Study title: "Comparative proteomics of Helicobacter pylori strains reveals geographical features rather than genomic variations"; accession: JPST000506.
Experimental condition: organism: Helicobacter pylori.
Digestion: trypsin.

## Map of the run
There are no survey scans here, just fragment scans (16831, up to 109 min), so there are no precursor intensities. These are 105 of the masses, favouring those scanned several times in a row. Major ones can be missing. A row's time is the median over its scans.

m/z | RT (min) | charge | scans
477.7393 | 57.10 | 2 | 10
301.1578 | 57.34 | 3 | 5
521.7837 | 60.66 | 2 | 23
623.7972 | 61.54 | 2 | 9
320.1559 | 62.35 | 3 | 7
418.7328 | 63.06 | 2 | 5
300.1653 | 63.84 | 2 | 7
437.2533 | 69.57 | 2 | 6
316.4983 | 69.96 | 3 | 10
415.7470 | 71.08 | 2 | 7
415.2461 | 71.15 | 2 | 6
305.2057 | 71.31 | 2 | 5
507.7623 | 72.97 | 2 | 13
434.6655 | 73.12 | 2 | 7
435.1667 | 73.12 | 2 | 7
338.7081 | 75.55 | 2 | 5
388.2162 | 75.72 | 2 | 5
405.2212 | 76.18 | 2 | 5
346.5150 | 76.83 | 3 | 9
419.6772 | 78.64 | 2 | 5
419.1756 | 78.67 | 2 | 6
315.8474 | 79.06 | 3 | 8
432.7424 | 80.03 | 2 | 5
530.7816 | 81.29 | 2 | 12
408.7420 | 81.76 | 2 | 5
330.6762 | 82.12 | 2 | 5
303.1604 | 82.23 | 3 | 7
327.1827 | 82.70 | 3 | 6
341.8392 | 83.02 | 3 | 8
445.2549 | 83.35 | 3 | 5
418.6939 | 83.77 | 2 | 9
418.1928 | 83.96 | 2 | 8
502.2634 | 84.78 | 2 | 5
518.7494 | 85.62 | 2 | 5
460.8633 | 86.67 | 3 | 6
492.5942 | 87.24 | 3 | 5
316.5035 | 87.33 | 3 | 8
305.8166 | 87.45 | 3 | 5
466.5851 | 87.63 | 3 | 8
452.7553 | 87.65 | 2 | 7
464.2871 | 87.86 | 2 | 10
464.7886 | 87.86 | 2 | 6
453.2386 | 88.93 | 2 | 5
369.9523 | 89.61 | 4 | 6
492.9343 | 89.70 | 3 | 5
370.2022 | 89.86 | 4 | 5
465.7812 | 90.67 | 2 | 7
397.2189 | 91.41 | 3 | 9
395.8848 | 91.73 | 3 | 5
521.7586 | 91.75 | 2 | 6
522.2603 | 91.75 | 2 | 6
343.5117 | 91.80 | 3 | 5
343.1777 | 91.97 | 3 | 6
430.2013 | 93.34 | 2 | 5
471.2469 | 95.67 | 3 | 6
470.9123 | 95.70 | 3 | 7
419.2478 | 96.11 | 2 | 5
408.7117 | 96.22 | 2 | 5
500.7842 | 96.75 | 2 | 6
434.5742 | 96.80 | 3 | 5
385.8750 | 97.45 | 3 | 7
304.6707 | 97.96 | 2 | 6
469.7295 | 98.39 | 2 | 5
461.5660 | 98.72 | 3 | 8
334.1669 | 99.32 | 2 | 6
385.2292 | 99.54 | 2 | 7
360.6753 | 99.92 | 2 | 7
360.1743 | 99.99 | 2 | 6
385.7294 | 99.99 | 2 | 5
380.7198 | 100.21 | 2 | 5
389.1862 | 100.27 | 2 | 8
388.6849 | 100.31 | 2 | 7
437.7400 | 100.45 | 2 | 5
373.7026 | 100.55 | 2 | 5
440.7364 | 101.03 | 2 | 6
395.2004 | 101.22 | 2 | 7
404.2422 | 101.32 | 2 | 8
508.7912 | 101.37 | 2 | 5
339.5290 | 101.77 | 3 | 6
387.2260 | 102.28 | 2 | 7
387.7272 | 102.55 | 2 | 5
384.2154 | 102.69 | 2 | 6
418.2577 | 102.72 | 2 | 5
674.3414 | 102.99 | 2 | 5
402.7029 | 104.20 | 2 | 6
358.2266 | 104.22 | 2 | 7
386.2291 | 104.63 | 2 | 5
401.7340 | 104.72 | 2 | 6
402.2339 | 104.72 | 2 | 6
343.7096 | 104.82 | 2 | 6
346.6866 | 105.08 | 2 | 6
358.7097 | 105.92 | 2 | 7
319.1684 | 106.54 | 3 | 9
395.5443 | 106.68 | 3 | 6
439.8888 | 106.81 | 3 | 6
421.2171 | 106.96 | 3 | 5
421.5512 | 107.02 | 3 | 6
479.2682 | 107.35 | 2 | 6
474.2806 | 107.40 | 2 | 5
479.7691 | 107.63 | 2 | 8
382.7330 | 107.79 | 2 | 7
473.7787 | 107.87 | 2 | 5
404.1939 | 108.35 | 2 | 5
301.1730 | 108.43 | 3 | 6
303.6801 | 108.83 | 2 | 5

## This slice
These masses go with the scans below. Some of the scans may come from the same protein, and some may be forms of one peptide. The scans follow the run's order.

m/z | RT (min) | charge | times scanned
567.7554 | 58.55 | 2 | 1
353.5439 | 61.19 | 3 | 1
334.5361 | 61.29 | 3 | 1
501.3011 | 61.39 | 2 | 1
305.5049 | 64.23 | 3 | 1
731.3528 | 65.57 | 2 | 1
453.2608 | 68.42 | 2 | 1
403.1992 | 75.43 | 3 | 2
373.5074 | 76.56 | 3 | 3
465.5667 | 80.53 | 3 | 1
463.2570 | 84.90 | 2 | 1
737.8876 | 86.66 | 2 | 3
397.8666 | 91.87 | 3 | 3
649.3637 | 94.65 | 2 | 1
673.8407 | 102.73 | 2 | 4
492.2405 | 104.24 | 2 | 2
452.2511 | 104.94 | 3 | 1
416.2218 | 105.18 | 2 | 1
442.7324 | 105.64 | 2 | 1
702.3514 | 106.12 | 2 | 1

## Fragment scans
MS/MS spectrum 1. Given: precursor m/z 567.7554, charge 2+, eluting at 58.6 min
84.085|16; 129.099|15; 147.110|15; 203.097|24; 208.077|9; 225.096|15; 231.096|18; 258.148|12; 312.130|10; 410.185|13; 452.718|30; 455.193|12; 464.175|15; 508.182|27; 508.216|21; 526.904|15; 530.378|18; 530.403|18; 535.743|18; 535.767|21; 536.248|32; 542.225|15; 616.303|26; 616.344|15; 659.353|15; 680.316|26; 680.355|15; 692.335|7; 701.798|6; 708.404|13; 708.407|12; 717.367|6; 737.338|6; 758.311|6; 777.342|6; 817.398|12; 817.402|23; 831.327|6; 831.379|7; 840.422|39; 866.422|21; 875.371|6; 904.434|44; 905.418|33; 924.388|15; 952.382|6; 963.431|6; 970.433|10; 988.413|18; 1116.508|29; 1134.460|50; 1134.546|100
Peak assignments:
mz,ion
817.398,y7
904.434,y8
452.718,y8²⁺
231.096,b2
455.193,b4
542.225,b5
988.413,b9
258.148,y2-H2O
535.767,prec-CH4SO²⁺
Ranking:
1) TESHSGM[Oxidation]LEK (confidence 0.50)
2) TESHSGM[Oxidation]IEK (confidence 0.50)
From: NAD(P)/FAD-dependent oxidoreductase (RGC53_06330, A0AAW8XE08)

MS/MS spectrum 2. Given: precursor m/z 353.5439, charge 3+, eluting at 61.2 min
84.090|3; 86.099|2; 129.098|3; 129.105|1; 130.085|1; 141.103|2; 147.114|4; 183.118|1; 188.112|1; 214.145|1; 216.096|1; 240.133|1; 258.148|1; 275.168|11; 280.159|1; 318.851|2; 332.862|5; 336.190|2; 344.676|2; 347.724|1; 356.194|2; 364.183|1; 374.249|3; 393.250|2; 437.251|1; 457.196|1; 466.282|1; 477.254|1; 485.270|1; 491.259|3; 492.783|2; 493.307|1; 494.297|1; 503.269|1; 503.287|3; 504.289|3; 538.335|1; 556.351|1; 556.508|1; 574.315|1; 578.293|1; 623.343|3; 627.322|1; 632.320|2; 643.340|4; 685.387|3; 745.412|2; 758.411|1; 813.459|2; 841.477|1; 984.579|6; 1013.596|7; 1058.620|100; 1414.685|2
Peak assignments:
mz,ion
147.114,y1
275.168,y3
503.287,y5
632.320,y6
745.412,y7
437.251,y8²⁺
556.351,b4
685.387,b5
841.477,b7
130.085,y1-NH3
258.148,y3-NH3
485.270,y5-H2O
538.335,b4-H2O
1058.620,prec
86.099,immonium L/I
Ranking:
1) [Carbamidomethyl]-KKLEEVGAK (confidence 0.65)
2) K[Carbamidomethyl]KLEEVGAK (confidence 0.15)
3) KK[Carbamidomethyl]LEEVGAK (confidence 0.05)
From: Large ribosomal subunit protein bL12 (rplL, P55834)

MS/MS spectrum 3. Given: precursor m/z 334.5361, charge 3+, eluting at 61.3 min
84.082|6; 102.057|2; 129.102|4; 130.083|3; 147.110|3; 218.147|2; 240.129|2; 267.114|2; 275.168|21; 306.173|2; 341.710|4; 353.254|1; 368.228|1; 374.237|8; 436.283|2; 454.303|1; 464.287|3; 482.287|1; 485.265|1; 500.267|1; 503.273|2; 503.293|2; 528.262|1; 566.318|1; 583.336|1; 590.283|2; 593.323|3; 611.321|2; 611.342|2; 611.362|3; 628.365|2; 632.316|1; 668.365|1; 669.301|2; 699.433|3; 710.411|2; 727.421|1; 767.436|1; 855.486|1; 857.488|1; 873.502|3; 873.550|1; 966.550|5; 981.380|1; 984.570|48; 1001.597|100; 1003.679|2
Peak assignments:
mz,ion
147.110,y1
218.147,y2
275.168,y3
374.237,y4
503.273,y5
632.316,y6
873.502,y8
129.102,b2²⁺
628.365,b5
727.421,b6
855.486,b8
130.083,y1-NH3
485.265,y5-H2O
353.254,b3-NH3
482.287,b4-NH3
611.342,b5-NH3
306.173,b5-NH3²⁺
710.411,b6-NH3
767.436,b7-NH3
699.433,a6
500.267,internal KLEE
Ranking:
1) KKLEEVGAK (confidence 0.99)
From: Large ribosomal subunit protein bL12 (rplL, P55834)

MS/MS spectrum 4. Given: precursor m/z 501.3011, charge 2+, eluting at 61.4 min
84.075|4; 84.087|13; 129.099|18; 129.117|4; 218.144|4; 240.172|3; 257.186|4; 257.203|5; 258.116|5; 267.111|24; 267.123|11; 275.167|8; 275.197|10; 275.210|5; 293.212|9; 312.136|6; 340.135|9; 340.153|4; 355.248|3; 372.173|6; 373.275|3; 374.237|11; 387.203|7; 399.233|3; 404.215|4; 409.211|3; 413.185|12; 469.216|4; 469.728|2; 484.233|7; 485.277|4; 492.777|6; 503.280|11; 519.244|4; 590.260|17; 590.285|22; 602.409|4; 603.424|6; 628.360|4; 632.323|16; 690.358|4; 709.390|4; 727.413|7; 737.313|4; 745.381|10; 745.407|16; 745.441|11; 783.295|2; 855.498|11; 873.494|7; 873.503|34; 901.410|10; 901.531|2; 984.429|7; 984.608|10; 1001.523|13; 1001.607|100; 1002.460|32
Same neutral mass as scan 3, at another charge and at about the same time. Shared peaks include scan 3's b5, b8, y3, y4, y5, y6 and y8.
Peak assignments:
mz,ion
275.167,y3
374.237,y4
503.280,y5
632.323,y6
745.407,y7
873.503,y8
628.360,b5
855.498,b8
485.277,y5-H2O
240.172,b2-NH3
372.173,internal LEE
Ranking:
1) KKLEEVGAK (confidence 0.99)
From: Large ribosomal subunit protein bL12 (rplL, P55834)

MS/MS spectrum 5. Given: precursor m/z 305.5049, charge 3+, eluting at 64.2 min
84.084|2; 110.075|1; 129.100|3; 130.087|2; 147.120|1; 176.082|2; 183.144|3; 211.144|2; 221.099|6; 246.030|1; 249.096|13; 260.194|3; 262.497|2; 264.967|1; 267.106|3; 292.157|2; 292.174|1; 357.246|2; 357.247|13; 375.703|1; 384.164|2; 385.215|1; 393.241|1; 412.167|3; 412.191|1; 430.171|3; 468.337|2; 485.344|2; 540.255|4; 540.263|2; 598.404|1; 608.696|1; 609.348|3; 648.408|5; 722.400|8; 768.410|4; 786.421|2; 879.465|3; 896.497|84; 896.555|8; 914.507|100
Peak assignments:
mz,ion
260.194,y2
357.247,y3
485.344,y4
648.408,y5
393.241,y6²⁺
267.106,b2
430.171,b3
768.410,b6
130.087,y1-NH3
249.096,b2-H2O
412.167,b3-H2O
540.255,b4-H2O
375.703,b6-H2O²⁺
914.507,prec
Ranking:
1) EHYKPIK (confidence 0.99)
From: HP1078 (HP1078, B9U2Q3)

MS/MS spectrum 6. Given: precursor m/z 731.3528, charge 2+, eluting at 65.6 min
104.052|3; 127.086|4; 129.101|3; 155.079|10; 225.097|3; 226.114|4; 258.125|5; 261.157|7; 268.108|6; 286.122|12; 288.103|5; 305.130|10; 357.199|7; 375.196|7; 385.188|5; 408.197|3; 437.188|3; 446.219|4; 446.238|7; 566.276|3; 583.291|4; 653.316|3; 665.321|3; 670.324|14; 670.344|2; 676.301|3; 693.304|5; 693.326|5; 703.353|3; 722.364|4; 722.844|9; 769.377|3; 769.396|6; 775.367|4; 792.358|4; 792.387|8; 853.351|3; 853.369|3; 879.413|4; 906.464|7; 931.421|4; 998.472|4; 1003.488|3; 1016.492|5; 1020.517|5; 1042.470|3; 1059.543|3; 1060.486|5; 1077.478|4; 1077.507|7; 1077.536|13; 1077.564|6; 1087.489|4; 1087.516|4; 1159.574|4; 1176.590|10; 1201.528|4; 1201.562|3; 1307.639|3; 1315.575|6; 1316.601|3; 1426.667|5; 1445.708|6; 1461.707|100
Peak assignments:
mz,ion
261.157,y2
375.196,y3
446.238,y4
583.291,y5
670.324,y6
769.396,y7
906.464,y8
1020.517,y9
1077.507,y10
1176.590,y11
1307.639,y12
155.079,b2
286.122,b3
385.188,b4
693.304,b7
792.387,b8
879.413,b9
1016.492,b10
1087.516,b11
1201.562,b12
1315.575,b13
129.101,y1-H2O
566.276,y5-NH3
1003.488,y9-NH3
1060.486,y10-NH3
1159.574,y11-NH3
268.108,b3-H2O
775.367,b8-NH3
998.472,b10-H2O
127.086,a2
258.125,a3
357.199,a4
665.321,a7
722.364,prec-H2O²⁺
722.844,prec-NH3²⁺
1461.707,prec
225.097,internal SH
408.197,internal VGNH
437.188,internal HANN
104.052,immonium M
Ranking:
1) GPMVGNHVSHANNK (confidence 0.99)
From: a variant or close relative of Large ribosomal subunit protein bL28 (rpmB, P66142)

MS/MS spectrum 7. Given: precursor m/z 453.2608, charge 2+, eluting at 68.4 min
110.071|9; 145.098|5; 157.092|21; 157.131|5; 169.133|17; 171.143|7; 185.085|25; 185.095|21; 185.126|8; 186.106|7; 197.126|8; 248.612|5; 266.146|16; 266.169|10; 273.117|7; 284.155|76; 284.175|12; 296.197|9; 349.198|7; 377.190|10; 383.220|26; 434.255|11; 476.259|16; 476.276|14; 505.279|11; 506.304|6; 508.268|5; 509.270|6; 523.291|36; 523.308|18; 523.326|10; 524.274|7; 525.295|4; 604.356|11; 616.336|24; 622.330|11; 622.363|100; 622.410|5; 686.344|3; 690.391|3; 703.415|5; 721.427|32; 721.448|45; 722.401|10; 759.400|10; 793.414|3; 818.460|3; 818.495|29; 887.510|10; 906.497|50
Peak assignments:
mz,ion
284.175,y2
523.291,y5
721.427,y7
818.495,y8
185.095,b2
622.363,b7
759.400,b8
434.255,y4-H2O
266.146,b3-H2O
604.356,b7-H2O
296.197,internal PVV
110.071,immonium H
Ranking:
1) SPVVAPAHK (confidence 0.98)
From: Cytochrome bc complex cytochrome b subunit (HG562_07820, A0AAE7PD85)

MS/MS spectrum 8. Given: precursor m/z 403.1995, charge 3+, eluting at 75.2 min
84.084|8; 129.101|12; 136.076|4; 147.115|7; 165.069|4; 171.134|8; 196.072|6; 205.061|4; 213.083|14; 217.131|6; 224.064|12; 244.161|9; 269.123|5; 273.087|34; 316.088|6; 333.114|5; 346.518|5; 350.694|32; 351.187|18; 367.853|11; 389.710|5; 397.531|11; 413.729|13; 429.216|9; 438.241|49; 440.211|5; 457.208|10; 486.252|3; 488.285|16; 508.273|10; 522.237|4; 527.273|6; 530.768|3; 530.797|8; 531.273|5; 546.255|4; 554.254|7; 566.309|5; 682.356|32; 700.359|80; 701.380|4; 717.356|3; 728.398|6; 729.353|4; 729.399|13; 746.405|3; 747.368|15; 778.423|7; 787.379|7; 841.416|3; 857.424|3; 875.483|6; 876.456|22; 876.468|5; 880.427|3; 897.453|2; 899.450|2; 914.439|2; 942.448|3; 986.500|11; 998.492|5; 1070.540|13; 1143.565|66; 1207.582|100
Peak assignments:
mz,ion
147.115,y1
508.273,y4
778.423,y6
389.710,y6²⁺
875.483,y7
438.241,y7²⁺
205.061,b2
129.101,y1-H2O
986.500,y8-NH3
269.123,b3-CH4SO
522.237,b9-H2O²⁺
397.531,prec-NH3³⁺
136.076,immonium Y
Ranking:
1) M[Oxidation]GQPNRPTYK (confidence 0.90)
From: a variant or close relative of NAD(P)/FAD-dependent oxidoreductase (RGC53_06330, A0AAW8XE08)

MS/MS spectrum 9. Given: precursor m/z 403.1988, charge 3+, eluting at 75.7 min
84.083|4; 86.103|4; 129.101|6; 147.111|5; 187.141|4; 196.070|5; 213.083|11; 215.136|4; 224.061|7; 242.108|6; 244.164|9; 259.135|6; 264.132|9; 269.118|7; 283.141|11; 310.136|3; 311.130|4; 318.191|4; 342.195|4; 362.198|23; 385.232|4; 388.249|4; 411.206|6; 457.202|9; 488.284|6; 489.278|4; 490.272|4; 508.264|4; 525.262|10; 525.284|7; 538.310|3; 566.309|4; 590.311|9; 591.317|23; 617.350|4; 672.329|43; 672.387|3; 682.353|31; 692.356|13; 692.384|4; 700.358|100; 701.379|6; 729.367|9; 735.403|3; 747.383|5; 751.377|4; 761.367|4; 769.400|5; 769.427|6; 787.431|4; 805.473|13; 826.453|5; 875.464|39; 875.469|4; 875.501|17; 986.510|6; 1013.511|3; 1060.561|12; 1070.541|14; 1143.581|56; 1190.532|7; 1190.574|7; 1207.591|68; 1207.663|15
Peak assignments:
mz,ion
147.111,y1
875.469,y7
1060.561,y9
129.101,y1-H2O
490.272,y4-H2O
986.510,y8-NH3
1207.591,prec
Ranking:
1) M[Oxidation]GQPNRPTYK (confidence 0.90)
From: a variant or close relative of NAD(P)/FAD-dependent oxidoreductase (RGC53_06330, A0AAW8XE08)

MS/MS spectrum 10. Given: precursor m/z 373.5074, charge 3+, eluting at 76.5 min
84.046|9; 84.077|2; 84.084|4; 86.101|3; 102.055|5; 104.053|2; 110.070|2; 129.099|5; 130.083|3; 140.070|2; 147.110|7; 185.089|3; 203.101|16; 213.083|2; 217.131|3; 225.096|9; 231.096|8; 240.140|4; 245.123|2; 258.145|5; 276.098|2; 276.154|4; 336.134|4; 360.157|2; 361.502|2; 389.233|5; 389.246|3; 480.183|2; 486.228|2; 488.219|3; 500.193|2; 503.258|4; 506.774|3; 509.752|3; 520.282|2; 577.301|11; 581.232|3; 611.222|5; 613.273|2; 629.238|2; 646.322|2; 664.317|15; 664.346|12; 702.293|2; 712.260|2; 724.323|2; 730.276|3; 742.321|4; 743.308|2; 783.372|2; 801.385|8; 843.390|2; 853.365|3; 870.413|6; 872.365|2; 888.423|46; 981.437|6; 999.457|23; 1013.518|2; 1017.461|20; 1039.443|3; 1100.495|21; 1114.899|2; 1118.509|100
Peak assignments:
mz,ion
147.110,y1
276.154,y2
389.233,y3
520.282,y4
577.301,y5
664.346,y6
801.385,y7
888.423,y8
1017.461,y9
231.096,b2
730.276,b7
130.083,y1-NH3
258.145,y2-H2O
503.258,y4-NH3
646.322,y6-H2O
783.372,y7-H2O
870.413,y8-H2O
999.457,y9-H2O
213.083,b2-H2O
581.232,b6-H2O
712.260,b7-H2O
203.101,a2
1118.509,prec
225.096,internal SH
276.098,internal SGM
102.055,immonium E
104.053,immonium M
110.070,immonium H
Ranking:
1) TESHSGMLEK (confidence 0.50)
2) TESHSGMIEK (confidence 0.50)
From: NAD(P)/FAD-dependent oxidoreductase (RGC53_06330, A0AAW8XE08)

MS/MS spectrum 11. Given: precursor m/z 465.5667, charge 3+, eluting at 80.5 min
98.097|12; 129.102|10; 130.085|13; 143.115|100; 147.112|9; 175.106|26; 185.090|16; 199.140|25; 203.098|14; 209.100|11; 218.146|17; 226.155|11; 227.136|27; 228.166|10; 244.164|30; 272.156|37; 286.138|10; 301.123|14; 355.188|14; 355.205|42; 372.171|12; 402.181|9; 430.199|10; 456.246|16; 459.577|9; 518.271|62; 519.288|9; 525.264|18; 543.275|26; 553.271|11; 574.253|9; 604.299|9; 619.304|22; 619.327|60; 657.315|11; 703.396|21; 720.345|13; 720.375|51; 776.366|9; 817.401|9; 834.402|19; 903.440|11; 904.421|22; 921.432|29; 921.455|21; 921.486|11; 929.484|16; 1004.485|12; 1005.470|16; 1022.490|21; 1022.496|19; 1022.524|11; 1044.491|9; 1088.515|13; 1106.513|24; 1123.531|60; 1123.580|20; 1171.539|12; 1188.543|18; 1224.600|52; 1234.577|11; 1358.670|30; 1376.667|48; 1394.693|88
Peak assignments:
mz,ion
147.112,y1
218.146,y2
355.205,y3
518.271,y4
619.327,y5
720.375,y6
834.402,y7
921.432,y8
1022.490,y9
1123.531,y10
1224.600,y11
272.156,b2
776.366,b7
129.102,y1-H2O
130.085,y1-NH3
903.440,y8-H2O
904.421,y8-NH3
1004.485,y9-H2O
1005.470,y9-NH3
1106.513,y10-NH3
553.271,y10-H2O²⁺
456.246,b4-H2O
543.275,b5-H2O
657.315,b6-H2O
143.115,a1
244.164,a2
Ranking:
1) [Carbamidomethyl]-ITTTSNTTYHAK (confidence 0.80)
From: NAD(P)/FAD-dependent oxidoreductase (RGC53_06330, A0AAW8XE08), if the peptide is right

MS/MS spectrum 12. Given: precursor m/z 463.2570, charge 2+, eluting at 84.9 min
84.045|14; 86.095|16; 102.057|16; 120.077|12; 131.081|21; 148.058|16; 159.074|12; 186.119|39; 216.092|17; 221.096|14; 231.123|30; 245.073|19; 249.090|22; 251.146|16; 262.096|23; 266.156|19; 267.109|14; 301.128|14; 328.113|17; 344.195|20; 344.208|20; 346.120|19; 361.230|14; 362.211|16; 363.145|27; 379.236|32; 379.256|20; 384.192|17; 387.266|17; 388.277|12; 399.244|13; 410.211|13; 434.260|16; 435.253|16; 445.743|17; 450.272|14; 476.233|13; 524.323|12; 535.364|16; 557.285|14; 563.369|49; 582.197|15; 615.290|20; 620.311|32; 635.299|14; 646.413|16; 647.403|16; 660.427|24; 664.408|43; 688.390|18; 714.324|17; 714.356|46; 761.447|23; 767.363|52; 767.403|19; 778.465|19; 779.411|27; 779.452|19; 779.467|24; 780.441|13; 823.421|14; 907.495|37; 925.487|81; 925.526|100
Peak assignments:
mz,ion
148.058,y1
262.096,y2
363.145,y3
476.233,y4
266.156,b2
379.236,b3
450.272,b4
563.369,b5
664.408,b6
778.465,b7
245.073,y2-NH3
346.120,y3-NH3
779.411,y7-H2O
361.230,b3-H2O
362.211,b3-NH3
646.413,b6-H2O
535.364,a5
84.045,immonium E-H2O
86.095,immonium L/I
Ranking:
1) KHIALTNE (confidence 0.98)
From: Uncharacterized protein (F7218_03180, A0A7K1NZN5)

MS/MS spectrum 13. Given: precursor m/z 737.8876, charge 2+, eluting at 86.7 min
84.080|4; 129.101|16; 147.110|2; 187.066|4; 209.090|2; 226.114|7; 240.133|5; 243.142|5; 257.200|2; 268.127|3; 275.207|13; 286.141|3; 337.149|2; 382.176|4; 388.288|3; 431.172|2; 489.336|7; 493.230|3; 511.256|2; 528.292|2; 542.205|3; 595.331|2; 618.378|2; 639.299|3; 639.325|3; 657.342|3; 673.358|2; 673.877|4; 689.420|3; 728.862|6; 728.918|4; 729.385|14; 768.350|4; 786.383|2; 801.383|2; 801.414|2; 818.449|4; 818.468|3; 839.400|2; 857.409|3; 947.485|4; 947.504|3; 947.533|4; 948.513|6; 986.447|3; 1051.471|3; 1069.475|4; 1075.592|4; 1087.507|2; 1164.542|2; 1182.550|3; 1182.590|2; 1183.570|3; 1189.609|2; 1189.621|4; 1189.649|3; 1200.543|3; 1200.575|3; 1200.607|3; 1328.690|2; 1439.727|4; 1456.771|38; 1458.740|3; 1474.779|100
Peak assignments:
mz,ion
275.207,y2
388.288,y3
489.336,y4
618.378,y5
689.420,y6
818.468,y7
947.504,y8
1075.592,y9
1189.649,y10
595.331,y10²⁺
673.358,y12²⁺
286.141,b3
857.409,b8
986.447,b9
1087.507,b10
1200.575,b11
1328.690,b12
129.101,y1-H2O
257.200,y2-H2O
268.127,b3-H2O
382.176,b4-H2O
511.256,b5-NH3
639.299,b6-H2O
768.350,b7-H2O
839.400,b8-H2O
1069.475,b10-H2O
1182.550,b11-H2O
1183.570,b11-NH3
729.385,prec-NH3²⁺
1474.779,prec
84.080,immonium K-NH3
Ranking:
1) EGVNKEEAETIKK (confidence 0.99)
From: Large ribosomal subunit protein bL12 (rplL, P55834)

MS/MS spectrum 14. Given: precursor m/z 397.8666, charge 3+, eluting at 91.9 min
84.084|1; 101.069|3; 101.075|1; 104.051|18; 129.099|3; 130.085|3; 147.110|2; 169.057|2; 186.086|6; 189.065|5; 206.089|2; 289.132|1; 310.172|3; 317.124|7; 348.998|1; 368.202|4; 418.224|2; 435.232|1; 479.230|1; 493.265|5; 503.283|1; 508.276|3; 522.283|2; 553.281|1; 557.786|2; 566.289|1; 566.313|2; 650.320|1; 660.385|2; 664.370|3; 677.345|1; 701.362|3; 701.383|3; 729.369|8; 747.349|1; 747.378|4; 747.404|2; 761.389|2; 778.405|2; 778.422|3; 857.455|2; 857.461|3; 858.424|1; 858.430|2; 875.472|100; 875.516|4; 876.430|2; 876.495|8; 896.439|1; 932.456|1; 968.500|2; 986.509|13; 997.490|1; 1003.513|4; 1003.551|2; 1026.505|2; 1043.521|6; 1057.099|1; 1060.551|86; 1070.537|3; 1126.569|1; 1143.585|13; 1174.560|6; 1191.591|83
Against scan 9, this peptide measures about 16.00 Da lighter. Recurring here: scan 9's y1, y7 and y9.
Peak assignments:
mz,ion
147.110,y1
310.172,y2
508.276,y4
664.370,y5
778.422,y6
875.472,y7
1003.551,y8
1060.551,y9
317.124,b3
130.085,y1-NH3
761.389,y6-NH3
857.461,y7-H2O
858.430,y7-NH3
986.509,y8-NH3
493.265,y8-H2O²⁺
1043.521,y9-NH3
289.132,a3
1191.591,prec
186.086,internal GQ
368.202,internal PNR
729.369,internal PNRPTY
101.069,immonium Q
104.051,immonium M
Ranking:
1) MGQPNRPTYK (confidence 0.99)
From: a variant or close relative of NAD(P)/FAD-dependent oxidoreductase (RGC53_06330, A0AAW8XE08)

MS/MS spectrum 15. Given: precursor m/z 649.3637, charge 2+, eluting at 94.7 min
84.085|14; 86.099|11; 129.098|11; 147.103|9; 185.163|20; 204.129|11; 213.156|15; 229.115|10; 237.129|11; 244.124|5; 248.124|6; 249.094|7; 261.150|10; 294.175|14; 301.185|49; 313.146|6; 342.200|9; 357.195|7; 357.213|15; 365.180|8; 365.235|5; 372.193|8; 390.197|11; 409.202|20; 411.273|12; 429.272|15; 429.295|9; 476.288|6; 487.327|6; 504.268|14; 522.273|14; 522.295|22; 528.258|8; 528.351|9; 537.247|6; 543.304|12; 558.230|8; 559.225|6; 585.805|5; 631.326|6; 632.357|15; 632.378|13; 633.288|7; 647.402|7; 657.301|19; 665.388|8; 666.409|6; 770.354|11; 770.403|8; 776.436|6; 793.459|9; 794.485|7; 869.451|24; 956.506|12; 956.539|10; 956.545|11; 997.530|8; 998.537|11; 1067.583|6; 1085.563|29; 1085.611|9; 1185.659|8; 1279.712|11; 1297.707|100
Peak assignments:
mz,ion
204.129,y2
301.185,y3
429.272,y4
528.351,y5
793.459,y7
956.539,y8
1085.563,y9
213.156,b2
342.200,b3
869.451,b7
997.530,b8
776.436,y7-NH3
1067.583,y9-H2O
185.163,a2
558.230,internal EYQH
86.099,immonium L/I
Ranking:
1) IVEYQHVKPGK (confidence 0.99)
From: Elongation factor P (efp, P56004)

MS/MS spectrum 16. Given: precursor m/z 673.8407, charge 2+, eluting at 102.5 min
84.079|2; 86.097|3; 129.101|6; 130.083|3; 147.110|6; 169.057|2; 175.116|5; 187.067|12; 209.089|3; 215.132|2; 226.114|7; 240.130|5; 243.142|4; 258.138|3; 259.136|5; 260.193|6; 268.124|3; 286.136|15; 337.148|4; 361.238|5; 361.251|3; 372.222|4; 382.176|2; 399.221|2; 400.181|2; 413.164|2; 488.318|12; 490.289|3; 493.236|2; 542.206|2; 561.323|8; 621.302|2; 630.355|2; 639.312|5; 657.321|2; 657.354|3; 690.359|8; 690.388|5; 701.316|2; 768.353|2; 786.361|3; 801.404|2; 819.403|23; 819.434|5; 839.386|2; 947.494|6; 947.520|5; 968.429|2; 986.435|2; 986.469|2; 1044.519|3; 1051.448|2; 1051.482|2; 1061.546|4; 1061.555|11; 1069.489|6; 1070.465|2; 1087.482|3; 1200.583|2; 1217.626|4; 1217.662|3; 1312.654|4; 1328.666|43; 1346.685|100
Relative to scan 13, the neutral mass is about 128.09 Da lighter. Recurring here: that scan's b3, b9 and b11. Moved by the same mass: scan 13's y2 to 147.110 (y1 here), y3 to 260.193 (y2 here), y4 to 361.238 (y3 here), y5 to 490.289 (y4 here), y6 to 561.323 (y5 here).
Peak assignments:
mz,ion
147.110,y1
260.193,y2
361.238,y3
490.289,y4
561.323,y5
690.359,y6
819.403,y7
947.494,y8
1061.546,y9
1217.626,y11
187.067,b2
286.136,b3
400.181,b4
657.321,b6
786.361,b7
986.435,b9
1087.482,b10
1200.583,b11
129.101,y1-H2O
130.083,y1-NH3
801.404,y7-H2O
1044.519,y9-NH3
169.057,b2-H2O
268.124,b3-H2O
382.176,b4-H2O
639.312,b6-H2O
768.353,b7-H2O
839.386,b8-H2O
968.429,b9-H2O
1069.489,b10-H2O
1070.465,b10-NH3
258.138,a3
84.079,immonium K-NH3
86.097,immonium L/I
Ranking:
1) EGVNKEEAETIK (confidence 0.99)
From: Large ribosomal subunit protein bL12 (rplL, P55834)

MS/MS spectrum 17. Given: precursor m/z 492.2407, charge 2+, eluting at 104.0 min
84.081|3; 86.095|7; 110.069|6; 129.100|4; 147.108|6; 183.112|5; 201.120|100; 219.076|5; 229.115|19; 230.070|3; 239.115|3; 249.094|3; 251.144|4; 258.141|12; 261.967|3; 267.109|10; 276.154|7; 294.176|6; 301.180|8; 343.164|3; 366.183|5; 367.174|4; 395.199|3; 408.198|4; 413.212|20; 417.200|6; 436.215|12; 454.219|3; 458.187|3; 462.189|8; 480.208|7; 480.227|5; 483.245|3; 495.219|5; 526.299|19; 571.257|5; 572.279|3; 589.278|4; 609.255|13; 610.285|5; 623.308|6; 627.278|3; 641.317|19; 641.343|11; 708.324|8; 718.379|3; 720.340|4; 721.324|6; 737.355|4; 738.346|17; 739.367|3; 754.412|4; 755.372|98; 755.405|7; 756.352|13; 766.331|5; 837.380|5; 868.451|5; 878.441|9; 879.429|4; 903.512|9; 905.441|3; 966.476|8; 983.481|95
Peak assignments:
mz,ion
276.154,y2
413.212,y3
526.299,y4
641.317,y5
755.372,y6
868.451,y7
229.115,b2
343.164,b3
458.187,b4
708.324,b6
837.380,b7
258.141,y2-H2O
395.199,y3-H2O
623.308,y5-H2O
737.355,y6-H2O
738.346,y6-NH3
201.120,a2
483.245,prec-H2O²⁺
983.481,prec
239.115,internal HE-CO
267.109,internal HE
495.219,internal DLHE
84.081,immonium K-NH3
86.095,immonium L/I
110.069,immonium H
Ranking:
1) DLNDLHEK (confidence 0.99)
From: Uncharacterized protein (HG562_03020, A0AAE7P7T9)

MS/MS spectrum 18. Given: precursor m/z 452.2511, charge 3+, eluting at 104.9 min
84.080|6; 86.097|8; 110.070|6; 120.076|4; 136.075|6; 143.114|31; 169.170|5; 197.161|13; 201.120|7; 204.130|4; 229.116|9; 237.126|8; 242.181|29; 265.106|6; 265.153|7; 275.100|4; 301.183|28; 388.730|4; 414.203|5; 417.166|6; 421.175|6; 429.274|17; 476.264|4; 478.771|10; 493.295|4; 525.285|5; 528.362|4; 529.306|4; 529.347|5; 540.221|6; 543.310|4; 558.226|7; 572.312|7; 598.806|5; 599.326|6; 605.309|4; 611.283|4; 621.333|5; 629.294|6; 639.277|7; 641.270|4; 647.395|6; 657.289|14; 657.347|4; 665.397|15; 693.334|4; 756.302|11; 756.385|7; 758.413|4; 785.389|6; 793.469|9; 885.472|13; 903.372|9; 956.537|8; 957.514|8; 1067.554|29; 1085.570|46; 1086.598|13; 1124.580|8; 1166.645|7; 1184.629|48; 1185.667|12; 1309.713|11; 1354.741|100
Peak assignments:
mz,ion
204.130,y2
301.183,y3
429.274,y4
665.397,y6
793.469,y7
956.537,y8
478.771,y8²⁺
1085.570,y9
1184.629,y10
414.203,b6²⁺
388.730,y7-NH3²⁺
1067.554,y9-H2O
1166.645,y10-H2O
143.114,a1
242.181,a2
1354.741,prec
558.226,internal EYQH
84.080,immonium K-NH3
86.097,immonium L/I
110.070,immonium H
136.075,immonium Y
Ranking:
1) [Carbamidomethyl]-IVEYQHVKPGK (confidence 0.35)
2) IVE[Carbamidomethyl]YQHVKPGK (confidence 0.15)
From: Elongation factor P (efp, P56004), if the peptide is right

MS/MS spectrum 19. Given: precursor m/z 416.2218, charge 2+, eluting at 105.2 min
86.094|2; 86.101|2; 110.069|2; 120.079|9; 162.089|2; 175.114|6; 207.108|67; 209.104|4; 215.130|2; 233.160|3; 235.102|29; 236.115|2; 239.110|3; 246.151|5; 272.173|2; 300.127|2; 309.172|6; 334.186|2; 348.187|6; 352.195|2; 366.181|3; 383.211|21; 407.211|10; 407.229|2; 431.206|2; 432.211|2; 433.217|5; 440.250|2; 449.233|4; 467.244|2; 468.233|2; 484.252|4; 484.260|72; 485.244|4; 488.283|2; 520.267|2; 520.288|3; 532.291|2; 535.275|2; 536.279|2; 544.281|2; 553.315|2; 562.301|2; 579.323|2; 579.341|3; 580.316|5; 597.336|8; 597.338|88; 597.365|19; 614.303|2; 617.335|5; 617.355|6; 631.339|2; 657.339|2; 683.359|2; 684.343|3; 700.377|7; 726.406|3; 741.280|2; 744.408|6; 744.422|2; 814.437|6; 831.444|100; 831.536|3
Peak assignments:
mz,ion
175.114,y1
246.151,y2
383.211,y3
484.260,y4
597.338,y5
744.408,y6
235.102,b2
348.187,b3
449.233,b4
366.181,y3-NH3
579.323,y5-H2O
580.316,y5-NH3
726.406,y6-H2O
207.108,a2
407.211,prec-H2O²⁺
352.195,internal LTH
86.094,immonium L/I
110.069,immonium H
120.079,immonium F
Ranking:
1) SFLTHAR (confidence 0.90)
From: Probable nicotinate-nucleotide pyrophosphorylase [carboxylating] (nadC, O25909)

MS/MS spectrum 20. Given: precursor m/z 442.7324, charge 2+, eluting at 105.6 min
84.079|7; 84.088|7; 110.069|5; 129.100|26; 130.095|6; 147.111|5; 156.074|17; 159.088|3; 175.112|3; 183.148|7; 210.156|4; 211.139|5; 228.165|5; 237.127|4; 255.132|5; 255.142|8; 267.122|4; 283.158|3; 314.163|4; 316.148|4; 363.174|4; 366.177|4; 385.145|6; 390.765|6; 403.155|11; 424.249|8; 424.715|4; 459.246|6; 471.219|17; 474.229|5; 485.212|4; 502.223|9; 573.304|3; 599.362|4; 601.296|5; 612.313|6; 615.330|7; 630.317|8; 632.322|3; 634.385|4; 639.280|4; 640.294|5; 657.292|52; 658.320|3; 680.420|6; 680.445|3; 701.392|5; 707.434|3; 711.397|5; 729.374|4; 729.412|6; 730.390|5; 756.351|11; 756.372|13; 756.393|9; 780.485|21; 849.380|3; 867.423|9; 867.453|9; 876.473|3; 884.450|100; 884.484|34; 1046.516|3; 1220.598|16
Peak assignments:
mz,ion
156.074,y1
255.142,y2
471.219,y4
657.292,y5
228.165,b2
630.317,b5
366.177,y3-H2O
639.280,y5-H2O
210.156,b2-H2O
211.139,b2-NH3
612.313,b5-H2O
884.450,prec
316.148,internal SEV
385.145,internal WSE-H2O
403.155,internal WSE
502.223,internal VWSE
84.079,immonium K-NH3
110.069,immonium H
159.088,immonium W
Ranking:
1) KVWSEVH (confidence 0.99)
From: Cytochrome C (C2842_07985, A0A1Q2S621)

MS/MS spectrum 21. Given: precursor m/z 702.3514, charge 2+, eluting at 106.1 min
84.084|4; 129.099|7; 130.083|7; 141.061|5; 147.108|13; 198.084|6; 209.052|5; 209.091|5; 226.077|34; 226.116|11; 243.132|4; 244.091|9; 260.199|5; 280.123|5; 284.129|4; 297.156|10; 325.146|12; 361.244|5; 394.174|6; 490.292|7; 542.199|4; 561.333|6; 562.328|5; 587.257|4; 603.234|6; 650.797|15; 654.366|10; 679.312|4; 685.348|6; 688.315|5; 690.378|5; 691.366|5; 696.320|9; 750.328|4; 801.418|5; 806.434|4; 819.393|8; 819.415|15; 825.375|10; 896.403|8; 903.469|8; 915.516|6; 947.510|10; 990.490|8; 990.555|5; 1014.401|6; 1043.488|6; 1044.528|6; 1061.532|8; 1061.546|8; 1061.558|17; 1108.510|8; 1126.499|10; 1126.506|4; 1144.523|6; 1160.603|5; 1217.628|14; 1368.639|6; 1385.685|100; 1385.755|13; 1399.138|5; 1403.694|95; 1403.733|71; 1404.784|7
Relative to scan 16, the neutral mass is about 57.02 Da heavier. Shared peaks include that scan's y2, y3, y4, y5, y7, y8, y9 and y11. Shifted by that mass: that scan's b2 to 244.091, b10 to 1144.523.
Peak assignments:
mz,ion
260.199,y2
361.244,y3
490.292,y4
561.333,y5
690.378,y6
819.415,y7
947.510,y8
1061.546,y9
1160.603,y10
1217.628,y11
244.091,b2
1043.488,b9
1144.523,b10
801.418,y7-H2O
1044.528,y9-NH3
325.146,b3-H2O
696.320,b6-H2O
825.375,b7-H2O
896.403,b8-H2O
1126.499,b10-H2O
Ranking:
1) [Carbamidomethyl]-EGVNKEEAETIK (confidence 0.70)
2) E[Carbamidomethyl]GVNKEEAETIK (confidence 0.15)
From: Large ribosomal subunit protein bL12 (rplL, P55834)

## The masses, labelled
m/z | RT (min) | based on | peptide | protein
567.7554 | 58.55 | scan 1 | TESHSGM[Oxidation]LEK (I or L uncertain) | NAD(P)/FAD-dependent oxidoreductase (A0AAW8XE08)
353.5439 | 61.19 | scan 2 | [Carbamidomethyl]-KKLEEVGAK (site uncertain) | rplL
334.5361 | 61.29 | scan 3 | KKLEEVGAK | rplL
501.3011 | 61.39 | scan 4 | KKLEEVGAK | rplL
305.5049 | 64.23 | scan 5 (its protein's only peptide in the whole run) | EHYKPIK | HP1078 (B9U2Q3) (rests on one peptide)
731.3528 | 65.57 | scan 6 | GPMVGNHVSHANNK | a variant or close relative of rpmB
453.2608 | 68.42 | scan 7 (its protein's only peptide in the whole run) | SPVVAPAHK | Cytochrome bc complex cytochrome b subunit (A0AAE7PD85) (rests on one peptide)
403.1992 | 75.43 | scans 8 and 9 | M[Oxidation]GQPNRPTYK | a variant or close relative of NAD(P)/FAD-dependent oxidoreductase (A0AAW8XE08)
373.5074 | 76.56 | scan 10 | TESHSGMLEK (I or L uncertain) | NAD(P)/FAD-dependent oxidoreductase (A0AAW8XE08)
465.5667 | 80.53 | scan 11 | [Carbamidomethyl]-ITTTSNTTYHAK (uncertain) | NAD(P)/FAD-dependent oxidoreductase (A0AAW8XE08), if the peptide is right
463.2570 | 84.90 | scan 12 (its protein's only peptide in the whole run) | KHIALTNE | Uncharacterized protein (A0A7K1NZN5) (rests on one peptide)
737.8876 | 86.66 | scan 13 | EGVNKEEAETIKK | rplL
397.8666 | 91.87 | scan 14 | MGQPNRPTYK | a variant or close relative of NAD(P)/FAD-dependent oxidoreductase (A0AAW8XE08)
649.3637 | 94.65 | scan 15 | IVEYQHVKPGK | efp
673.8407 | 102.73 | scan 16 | EGVNKEEAETIK | rplL
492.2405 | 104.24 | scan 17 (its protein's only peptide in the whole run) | DLNDLHEK | Uncharacterized protein (A0AAE7P7T9) (rests on one peptide)
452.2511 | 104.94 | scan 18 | [Carbamidomethyl]-IVEYQHVKPGK (only a guess) | efp, if the peptide is right
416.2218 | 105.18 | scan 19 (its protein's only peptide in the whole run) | SFLTHAR | nadC (rests on one peptide)
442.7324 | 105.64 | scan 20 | KVWSEVH | Cytochrome C (A0A1Q2S621)
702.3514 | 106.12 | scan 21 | [Carbamidomethyl]-EGVNKEEAETIK (site uncertain) | rplL

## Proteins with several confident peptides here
- Scans 1, 8, 9, 10 and 14: 2 peptides of NAD(P)/FAD-dependent oxidoreductase (RGC53_06330, A0AAW8XE08) or of its close relatives. Scan 11 may belong here too.
- Scans 2, 3, 4, 13, 16 and 21: 3 peptides of Large ribosomal subunit protein bL12 (rplL, P55834). These scans cover residues 101-121 of its 125 residues.